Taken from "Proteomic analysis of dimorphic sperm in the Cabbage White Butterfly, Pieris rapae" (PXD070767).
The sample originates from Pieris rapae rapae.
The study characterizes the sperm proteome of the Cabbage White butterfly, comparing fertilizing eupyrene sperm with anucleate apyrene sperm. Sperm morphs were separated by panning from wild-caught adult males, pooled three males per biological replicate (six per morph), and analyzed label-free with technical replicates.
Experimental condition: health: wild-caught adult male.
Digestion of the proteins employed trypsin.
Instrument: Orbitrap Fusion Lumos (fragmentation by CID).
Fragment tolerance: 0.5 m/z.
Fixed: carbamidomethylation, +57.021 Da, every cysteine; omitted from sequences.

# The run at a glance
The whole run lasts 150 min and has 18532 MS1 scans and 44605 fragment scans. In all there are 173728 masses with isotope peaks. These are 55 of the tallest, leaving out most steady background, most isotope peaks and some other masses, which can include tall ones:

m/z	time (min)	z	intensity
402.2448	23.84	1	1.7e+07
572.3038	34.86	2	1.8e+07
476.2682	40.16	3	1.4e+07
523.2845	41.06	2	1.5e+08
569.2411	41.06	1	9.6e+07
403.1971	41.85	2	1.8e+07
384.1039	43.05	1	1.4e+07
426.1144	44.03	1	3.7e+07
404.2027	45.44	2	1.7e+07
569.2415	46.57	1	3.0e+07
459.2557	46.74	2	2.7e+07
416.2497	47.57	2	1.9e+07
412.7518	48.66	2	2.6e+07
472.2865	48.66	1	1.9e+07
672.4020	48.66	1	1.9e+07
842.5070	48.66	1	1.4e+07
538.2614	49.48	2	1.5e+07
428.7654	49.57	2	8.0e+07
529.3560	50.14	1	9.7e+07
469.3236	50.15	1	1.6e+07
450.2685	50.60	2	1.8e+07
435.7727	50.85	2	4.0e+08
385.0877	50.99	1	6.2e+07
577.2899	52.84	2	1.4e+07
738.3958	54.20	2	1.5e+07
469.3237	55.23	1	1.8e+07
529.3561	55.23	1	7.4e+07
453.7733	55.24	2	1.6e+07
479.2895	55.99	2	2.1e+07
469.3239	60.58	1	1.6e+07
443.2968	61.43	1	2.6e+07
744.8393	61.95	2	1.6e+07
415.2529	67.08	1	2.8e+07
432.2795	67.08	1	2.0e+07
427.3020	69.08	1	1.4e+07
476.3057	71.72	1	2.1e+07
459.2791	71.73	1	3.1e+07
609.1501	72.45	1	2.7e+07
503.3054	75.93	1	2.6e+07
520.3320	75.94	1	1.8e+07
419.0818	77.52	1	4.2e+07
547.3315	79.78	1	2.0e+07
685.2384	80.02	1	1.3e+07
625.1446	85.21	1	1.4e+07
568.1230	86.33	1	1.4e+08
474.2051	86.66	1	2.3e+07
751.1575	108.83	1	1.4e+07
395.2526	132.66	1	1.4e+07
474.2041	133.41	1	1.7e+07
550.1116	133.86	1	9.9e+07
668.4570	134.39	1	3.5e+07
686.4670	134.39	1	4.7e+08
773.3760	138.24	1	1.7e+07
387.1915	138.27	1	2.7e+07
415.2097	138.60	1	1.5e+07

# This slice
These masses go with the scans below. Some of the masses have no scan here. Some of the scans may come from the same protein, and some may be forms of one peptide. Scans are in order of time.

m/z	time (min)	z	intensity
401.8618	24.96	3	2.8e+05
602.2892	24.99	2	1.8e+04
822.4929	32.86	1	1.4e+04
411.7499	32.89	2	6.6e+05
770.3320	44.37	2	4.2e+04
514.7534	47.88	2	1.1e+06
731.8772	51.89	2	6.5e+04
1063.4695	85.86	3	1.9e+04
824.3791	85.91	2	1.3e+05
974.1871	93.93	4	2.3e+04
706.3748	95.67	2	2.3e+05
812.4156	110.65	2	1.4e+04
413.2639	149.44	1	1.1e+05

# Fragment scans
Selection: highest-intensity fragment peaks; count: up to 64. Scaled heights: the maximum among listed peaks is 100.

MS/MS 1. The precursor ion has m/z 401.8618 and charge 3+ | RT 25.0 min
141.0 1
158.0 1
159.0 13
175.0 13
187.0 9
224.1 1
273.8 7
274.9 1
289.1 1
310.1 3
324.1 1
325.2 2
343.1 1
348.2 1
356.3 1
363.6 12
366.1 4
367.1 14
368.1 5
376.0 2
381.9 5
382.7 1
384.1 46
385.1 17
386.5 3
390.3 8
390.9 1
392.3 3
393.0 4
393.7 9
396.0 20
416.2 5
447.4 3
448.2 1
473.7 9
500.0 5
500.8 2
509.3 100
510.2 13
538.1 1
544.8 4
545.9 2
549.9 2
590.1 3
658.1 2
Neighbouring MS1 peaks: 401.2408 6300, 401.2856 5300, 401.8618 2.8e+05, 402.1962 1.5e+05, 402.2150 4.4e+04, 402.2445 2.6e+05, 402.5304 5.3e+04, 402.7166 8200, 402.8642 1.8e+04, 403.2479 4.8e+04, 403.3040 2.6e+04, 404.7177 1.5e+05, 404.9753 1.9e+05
Potential peptides:
  DAADREVHYK (99%)
From: Cathepsin propeptide inhibitor domain-containing protein (PIBRA_LOCUS192, A0A9P0SJ69, Pieris brassicae)
What each peak is:
159.0 → a(2)
187.0 → b(2)
273.8 → y(4) 2+
310.1 → y(2)
363.6 → y(9) 3+
396.0 → precursor-H2O 3+
416.2 → y(6) 2+
447.4 → y(3)
448.2 → y(3) iso1
473.7 → y(7) 2+
509.3 → y(8) 2+
544.8 → y(9) 2+

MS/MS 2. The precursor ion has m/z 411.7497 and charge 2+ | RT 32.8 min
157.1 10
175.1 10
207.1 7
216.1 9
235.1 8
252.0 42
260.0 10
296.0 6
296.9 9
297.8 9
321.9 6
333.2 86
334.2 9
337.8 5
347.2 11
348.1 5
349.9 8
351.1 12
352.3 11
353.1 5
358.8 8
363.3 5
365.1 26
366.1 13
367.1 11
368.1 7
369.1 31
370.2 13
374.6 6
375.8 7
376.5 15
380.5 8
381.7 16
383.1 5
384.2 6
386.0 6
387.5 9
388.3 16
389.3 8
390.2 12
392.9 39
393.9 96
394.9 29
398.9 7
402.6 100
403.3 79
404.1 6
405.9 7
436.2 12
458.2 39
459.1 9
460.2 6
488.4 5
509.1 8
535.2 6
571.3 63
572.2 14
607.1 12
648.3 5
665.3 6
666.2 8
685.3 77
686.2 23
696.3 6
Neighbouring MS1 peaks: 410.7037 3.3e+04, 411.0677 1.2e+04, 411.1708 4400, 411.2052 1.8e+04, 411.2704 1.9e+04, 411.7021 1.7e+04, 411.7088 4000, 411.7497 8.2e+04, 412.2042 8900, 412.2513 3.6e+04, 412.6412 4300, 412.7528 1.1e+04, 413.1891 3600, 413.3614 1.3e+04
Potential peptides:
  HNIAVIR (95%)
From: Peptidase S1 domain-containing protein (PIBRA_LOCUS1340, A0A9P0SR52, Pieris brassicae)
What each peak is:
157.1 → y(1)-H2O
175.1 → y(1)
252.0 → b(2)
347.2 → b(3)-H2O
365.1 → b(3)
369.1 → y(3)-H2O
402.6 → precursor-H2O 2+
436.2 → b(4)
458.2 → y(4)
459.1 → y(4) iso1
535.2 → b(5)
571.3 → y(5)
572.2 → y(5) iso1
648.3 → b(6)
685.3 → y(6)
686.2 → y(6) iso1

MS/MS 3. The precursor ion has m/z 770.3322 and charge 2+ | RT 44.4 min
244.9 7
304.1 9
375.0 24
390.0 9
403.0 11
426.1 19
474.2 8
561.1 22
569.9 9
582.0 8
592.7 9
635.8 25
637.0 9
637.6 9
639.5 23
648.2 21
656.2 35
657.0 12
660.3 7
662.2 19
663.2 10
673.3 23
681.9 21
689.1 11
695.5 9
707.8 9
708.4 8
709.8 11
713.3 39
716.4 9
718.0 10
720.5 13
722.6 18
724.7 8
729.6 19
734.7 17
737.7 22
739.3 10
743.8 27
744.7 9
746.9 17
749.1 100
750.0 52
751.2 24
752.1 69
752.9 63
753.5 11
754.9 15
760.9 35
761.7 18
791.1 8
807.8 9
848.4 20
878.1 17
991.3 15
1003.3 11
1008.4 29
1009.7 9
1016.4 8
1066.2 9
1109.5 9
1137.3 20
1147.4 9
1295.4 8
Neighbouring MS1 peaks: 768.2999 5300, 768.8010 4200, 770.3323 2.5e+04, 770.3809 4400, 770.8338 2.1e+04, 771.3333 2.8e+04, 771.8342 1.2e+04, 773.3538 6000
Potential peptides:
  DEGTECVSTSVAER (99%)
From: EF-hand domain-containing family member C2 (PMACD_LOCUS11530, A0A821VA60, Pieris macdunnoughi)
What each peak is:
244.9 → b(2)
304.1 → y(2)
375.0 → y(3) or a(4)
403.0 → b(4)
474.2 → y(4)
561.1 → y(5)
648.2 → y(12) 2+
662.2 → y(6)
663.2 → y(6) iso1
713.3 → y(13) 2+
749.1 → y(7)
750.0 → y(7) iso1
760.9 → precursor-H2O 2+
791.1 → b(7)
848.4 → y(8)
878.1 → b(8)
991.3 → y(9)-NH3
1008.4 → y(9)
1066.2 → b(10)
1137.3 → y(10)
1147.4 → b(11)-H2O
1295.4 → y(12)

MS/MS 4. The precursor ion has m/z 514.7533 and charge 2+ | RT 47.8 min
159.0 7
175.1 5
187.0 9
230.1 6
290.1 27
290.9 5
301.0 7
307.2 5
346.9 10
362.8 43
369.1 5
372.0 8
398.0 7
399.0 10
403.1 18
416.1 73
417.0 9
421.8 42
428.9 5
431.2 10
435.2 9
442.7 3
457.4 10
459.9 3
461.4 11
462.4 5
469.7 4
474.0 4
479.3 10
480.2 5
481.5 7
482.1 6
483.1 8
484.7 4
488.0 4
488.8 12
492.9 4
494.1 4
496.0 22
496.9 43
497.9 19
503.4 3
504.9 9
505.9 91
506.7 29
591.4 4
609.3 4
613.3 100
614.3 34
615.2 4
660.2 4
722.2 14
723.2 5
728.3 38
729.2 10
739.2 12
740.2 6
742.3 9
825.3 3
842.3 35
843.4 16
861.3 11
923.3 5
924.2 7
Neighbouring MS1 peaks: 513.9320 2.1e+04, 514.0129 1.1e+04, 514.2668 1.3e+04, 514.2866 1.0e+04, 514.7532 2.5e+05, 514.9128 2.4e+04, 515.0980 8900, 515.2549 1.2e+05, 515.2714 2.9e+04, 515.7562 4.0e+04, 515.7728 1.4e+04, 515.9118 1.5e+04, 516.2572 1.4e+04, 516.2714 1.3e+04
Potential peptides:
  DANDPIIDR (99%)
From: Uncharacterized protein (PMACD_LOCUS7880, A0A821SVE8, Pieris macdunnoughi)
What each peak is:
159.0 → a(2)
175.1 → y(1)
187.0 → b(2)
290.1 → y(2)
301.0 → b(3)
307.2 → y(5) 2+
398.0 → b(4)-H2O
399.0 → b(4)-NH3
403.1 → y(3)
416.1 → b(4)
417.0 → b(4) iso1
421.8 → y(7) 2+
457.4 → y(8) 2+
496.0 → b(5)-NH3
505.9 → precursor-H2O 2+
609.3 → b(6)-NH3
613.3 → y(5)
614.3 → y(5) iso1
722.2 → b(7)-NH3
723.2 → b(7)-NH3 iso1
728.3 → y(6)
729.2 → y(6) iso1
739.2 → b(7)
740.2 → b(7) iso1
825.3 → y(7)-NH3
842.3 → y(7)
843.4 → y(7) iso1

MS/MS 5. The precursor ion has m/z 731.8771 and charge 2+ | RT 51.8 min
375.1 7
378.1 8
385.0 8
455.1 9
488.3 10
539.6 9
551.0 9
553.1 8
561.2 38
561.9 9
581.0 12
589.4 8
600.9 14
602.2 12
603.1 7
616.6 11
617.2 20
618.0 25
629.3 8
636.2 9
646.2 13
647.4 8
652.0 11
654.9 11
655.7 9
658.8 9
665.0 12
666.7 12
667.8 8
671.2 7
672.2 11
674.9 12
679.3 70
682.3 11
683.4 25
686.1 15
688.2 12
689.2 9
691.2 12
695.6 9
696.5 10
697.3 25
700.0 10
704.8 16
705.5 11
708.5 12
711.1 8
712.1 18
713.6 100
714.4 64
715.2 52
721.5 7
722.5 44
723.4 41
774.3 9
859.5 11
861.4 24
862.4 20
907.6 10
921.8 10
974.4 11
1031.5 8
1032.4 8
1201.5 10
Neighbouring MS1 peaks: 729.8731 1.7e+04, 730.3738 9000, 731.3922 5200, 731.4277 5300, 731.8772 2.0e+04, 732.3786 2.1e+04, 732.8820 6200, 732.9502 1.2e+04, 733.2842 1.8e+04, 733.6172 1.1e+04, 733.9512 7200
Potential peptides:
  TENSGLSQGTLISR (99%)
From: EF-hand domain-containing family member C2 (PMACD_LOCUS11530, A0A821VA60, Pieris macdunnoughi)
What each peak is:
375.1 → y(3)
488.3 → y(4)
589.4 → y(5)
602.2 → b(6)
629.3 → y(6)-NH3
646.2 → y(6)
671.2 → b(7)-H2O
722.5 → precursor-H2O 2+
774.3 → y(7)
861.4 → y(8)
974.4 → y(9)
1031.5 → y(10)
1201.5 → b(12)

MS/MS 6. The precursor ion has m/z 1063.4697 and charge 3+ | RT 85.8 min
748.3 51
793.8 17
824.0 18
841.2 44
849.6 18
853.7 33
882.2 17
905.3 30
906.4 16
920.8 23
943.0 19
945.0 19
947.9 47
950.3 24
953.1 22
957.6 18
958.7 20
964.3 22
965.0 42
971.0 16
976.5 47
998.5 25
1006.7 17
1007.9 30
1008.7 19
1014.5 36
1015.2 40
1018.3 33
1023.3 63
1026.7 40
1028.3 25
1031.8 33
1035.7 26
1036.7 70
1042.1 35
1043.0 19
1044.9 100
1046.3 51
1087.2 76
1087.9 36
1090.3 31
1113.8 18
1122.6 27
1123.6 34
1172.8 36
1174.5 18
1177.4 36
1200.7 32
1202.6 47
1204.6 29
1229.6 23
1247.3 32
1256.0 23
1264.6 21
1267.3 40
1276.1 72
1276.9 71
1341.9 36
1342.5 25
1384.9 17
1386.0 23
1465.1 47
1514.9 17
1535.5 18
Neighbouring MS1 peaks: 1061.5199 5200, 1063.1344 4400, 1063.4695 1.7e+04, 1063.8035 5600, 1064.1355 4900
Potential peptides:
  FIASSMFCAGTMTTGEGACDHDAGGPAVLAGK picked at isotope +1 (90%)
From: Peptidase S1 domain-containing protein (PIBRA_LOCUS1340, A0A9P0SR52, Pieris brassicae)
What each peak is:
748.3 → y(16) 2+
841.2 → y(18) 2+
953.1 → y(29) 3+
1007.9 → y(21) 2+
1087.2 → y(23) 2+
1122.6 → y(24) 2+
1174.5 → b(22) 2+
1202.6 → y(25) 2+
1229.6 → b(24)-H2O 2+
1267.3 → b(25) 2+
1276.1 → y(26) 2+
1341.9 → y(27) 2+
1384.9 → y(28) 2+

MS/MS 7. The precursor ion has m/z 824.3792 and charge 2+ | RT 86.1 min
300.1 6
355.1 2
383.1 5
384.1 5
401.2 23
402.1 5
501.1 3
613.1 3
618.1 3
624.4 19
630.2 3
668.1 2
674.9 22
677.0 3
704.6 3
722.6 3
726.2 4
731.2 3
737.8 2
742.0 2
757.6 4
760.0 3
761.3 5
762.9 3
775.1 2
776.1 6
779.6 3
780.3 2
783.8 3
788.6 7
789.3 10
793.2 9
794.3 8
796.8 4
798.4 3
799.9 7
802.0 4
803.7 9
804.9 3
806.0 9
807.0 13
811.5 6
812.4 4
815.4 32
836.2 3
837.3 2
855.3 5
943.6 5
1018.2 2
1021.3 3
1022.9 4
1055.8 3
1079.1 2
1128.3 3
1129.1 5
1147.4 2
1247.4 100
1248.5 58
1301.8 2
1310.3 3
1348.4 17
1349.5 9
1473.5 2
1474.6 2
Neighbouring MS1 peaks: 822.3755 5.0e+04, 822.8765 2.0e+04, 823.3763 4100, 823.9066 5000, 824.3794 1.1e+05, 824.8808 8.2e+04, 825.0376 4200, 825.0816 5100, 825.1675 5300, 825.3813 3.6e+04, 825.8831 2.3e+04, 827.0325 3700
Potential peptides:
  DALTPEDIYEYYR (99%)
From: Uncharacterized protein (PMACD_LOCUS7880, A0A821SVE8, Pieris macdunnoughi)
What each peak is:
300.1 → b(3)
383.1 → b(4)-H2O
401.2 → b(4)
402.1 → b(4) iso1
501.1 → y(3)
613.1 → y(4)-NH3
624.4 → y(9) 2+
630.2 → y(4)
674.9 → y(10) 2+
793.2 → y(5)
815.4 → precursor-H2O 2+
855.3 → b(8)
1018.2 → b(9)
1021.3 → y(7)
1147.4 → b(10)
1247.4 → y(9)
1248.5 → y(9) iso1
1310.3 → b(11)
1348.4 → y(10)
1349.5 → y(10) iso1
1473.5 → b(12)
1474.6 → b(12) iso1

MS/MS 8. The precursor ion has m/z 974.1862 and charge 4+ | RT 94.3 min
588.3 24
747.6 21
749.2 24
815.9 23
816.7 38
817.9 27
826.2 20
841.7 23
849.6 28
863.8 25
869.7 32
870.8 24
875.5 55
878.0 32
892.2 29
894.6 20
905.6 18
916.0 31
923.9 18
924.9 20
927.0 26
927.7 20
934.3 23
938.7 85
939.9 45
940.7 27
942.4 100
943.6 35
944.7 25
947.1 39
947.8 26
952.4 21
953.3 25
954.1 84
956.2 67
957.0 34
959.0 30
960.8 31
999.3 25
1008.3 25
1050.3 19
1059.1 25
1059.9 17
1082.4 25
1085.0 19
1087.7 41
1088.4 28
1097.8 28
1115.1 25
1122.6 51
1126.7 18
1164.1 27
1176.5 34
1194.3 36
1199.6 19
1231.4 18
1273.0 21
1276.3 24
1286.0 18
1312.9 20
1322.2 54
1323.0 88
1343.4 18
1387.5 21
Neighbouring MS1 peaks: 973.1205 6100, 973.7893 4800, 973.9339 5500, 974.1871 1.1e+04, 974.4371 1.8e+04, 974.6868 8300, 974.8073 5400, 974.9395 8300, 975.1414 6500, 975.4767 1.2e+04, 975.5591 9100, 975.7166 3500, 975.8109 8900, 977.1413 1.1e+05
Potential peptides:
  EIYGDKFIASSMFCAGTMTTGEGACDHDAGGPAVLAGK picked at isotope +1 (85%)
From: Peptidase S1 domain-containing protein (PIBRA_LOCUS1340, A0A9P0SR52, Pieris brassicae)
What each peak is:
841.7 → y(18) 2+
892.2 → y(19) 2+
923.9 → y(28) 3+
942.4 → y(20) 2+
1008.3 → y(21) 2+ or y(31)-H2O 3+
1122.6 → y(24) 2+
1199.6 → b(22) 2+
1276.3 → y(26) 2+

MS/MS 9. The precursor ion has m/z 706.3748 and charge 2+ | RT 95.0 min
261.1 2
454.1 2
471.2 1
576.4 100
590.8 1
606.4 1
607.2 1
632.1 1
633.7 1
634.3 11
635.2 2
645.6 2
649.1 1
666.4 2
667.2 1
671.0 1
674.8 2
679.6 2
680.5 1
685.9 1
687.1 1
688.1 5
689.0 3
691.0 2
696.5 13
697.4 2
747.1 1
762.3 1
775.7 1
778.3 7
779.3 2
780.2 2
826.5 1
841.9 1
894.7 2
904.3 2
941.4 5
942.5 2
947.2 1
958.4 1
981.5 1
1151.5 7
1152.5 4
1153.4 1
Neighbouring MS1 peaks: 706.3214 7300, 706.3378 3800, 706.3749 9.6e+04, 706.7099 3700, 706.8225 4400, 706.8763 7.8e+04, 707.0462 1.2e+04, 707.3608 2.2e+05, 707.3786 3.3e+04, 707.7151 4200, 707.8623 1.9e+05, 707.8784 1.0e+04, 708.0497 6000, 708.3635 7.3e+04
Potential peptides:
  FLPIYPNIFCK (90%)
From: Peptidase S1 domain-containing protein (PIBRA_LOCUS1340, A0A9P0SR52, Pieris brassicae)
What each peak is:
454.1 → y(3)
576.4 → y(9) 2+
634.3 → b(5)
635.2 → b(5) iso1
778.3 → y(6)
779.3 → y(6) iso1
1151.5 → y(9)
1152.5 → y(9) iso1

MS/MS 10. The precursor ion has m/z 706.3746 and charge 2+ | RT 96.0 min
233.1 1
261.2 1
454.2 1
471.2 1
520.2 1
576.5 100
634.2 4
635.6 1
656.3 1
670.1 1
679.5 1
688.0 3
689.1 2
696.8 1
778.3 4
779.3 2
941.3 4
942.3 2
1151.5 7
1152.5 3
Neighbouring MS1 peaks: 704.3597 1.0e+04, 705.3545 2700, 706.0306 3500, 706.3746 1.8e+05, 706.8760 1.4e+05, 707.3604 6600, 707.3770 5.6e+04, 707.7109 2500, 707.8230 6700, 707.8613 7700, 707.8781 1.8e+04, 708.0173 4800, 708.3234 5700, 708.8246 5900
The same precursor as scan 9. Shared peaks include scan 9's b(5), y(6), y(9) and y(9) 2+.
Potential peptides:
  FLPIYPNIFCK (90%)
From: Peptidase S1 domain-containing protein (PIBRA_LOCUS1340, A0A9P0SR52, Pieris brassicae)
What each peak is:
233.1 → a(2)
471.2 → b(4)
576.5 → y(9) 2+
634.2 → b(5)
778.3 → y(6)
779.3 → y(6) iso1
941.3 → y(7)
942.3 → y(7) iso1
1151.5 → y(9)
1152.5 → y(9) iso1

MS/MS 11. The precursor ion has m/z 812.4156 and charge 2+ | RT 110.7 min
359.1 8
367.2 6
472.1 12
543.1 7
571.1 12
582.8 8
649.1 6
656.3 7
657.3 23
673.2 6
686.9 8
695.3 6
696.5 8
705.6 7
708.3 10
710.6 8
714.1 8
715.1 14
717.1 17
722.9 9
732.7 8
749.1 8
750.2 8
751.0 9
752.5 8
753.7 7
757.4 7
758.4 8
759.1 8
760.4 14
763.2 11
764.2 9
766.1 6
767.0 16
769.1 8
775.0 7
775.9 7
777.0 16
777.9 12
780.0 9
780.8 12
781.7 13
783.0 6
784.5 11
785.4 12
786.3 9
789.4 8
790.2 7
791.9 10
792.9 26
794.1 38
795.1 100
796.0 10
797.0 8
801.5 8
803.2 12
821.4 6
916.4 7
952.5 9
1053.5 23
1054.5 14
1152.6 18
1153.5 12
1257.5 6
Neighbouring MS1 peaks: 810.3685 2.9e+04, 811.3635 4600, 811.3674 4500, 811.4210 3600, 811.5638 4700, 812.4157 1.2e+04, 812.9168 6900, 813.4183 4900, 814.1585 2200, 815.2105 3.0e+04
Potential peptides:
  DQDIVTMLDLLGYK (90%)
From: Glycine cleavage system P protein (PIBRA_LOCUS3615, A0A9P0X6D1, Pieris brassicae)
What each peak is:
359.1 → b(3)
367.2 → y(3)
472.1 → b(4)
543.1 → a(5)
571.1 → b(5)
708.3 → y(6)
803.2 → b(7)
821.4 → y(7)
916.4 → b(8)
952.5 → y(8)
1053.5 → y(9)
1054.5 → y(9) iso1
1152.6 → y(10)
1153.5 → y(10) iso1
1257.5 → b(11)

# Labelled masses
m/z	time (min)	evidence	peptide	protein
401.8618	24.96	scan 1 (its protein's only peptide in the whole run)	DAADREVHYK	Cathepsin propeptide inhibitor domain-containing protein (A0A9P0SJ69) (rests on one peptide)
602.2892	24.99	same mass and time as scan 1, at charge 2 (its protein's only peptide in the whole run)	DAADREVHYK	Cathepsin propeptide inhibitor domain-containing protein (A0A9P0SJ69) (rests on one peptide)
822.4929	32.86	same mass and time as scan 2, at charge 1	HNIAVIR	Peptidase S1 domain-containing protein (A0A9P0SR52)
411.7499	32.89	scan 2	HNIAVIR	Peptidase S1 domain-containing protein (A0A9P0SR52)
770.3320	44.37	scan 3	DEGTECVSTSVAER	EF-hand domain-containing family member C2 (A0A821VA60)
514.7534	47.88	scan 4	DANDPIIDR	Uncharacterized protein (A0A821SVE8)
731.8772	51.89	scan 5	TENSGLSQGTLISR	EF-hand domain-containing family member C2 (A0A821VA60)
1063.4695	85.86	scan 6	FIASSMFCAGTMTTGEGACDHDAGGPAVLAGK picked at isotope +1	Peptidase S1 domain-containing protein (A0A9P0SR52)
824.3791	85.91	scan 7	DALTPEDIYEYYR	Uncharacterized protein (A0A821SVE8)
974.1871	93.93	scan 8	EIYGDKFIASSMFCAGTMTTGEGACDHDAGGPAVLAGK picked at isotope +1	Peptidase S1 domain-containing protein (A0A9P0SR52)
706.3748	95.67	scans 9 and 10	FLPIYPNIFCK	Peptidase S1 domain-containing protein (A0A9P0SR52)
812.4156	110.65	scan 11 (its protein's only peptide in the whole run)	DQDIVTMLDLLGYK	Glycine cleavage system P protein (A0A9P0X6D1) (rests on one peptide)
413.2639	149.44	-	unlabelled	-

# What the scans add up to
- Scans 2, 6, 8, 9 and 10: 4 peptides of Peptidase S1 domain-containing protein (PIBRA_LOCUS1340, A0A9P0SR52, Pieris brassicae). These scans cover residues 286-292 and 348-396 of its 513 residues.
- Scans 3 and 5: 2 peptides of EF-hand domain-containing family member C2 (PMACD_LOCUS11530, A0A821VA60, Pieris macdunnoughi). These scans cover residues 114-127 and 335-348 of its 730 residues.
- Scans 4 and 7: 2 peptides of Uncharacterized protein (PMACD_LOCUS7880, A0A821SVE8, Pieris macdunnoughi). These scans cover residues 70-78 and 194-206 of its 367 residues.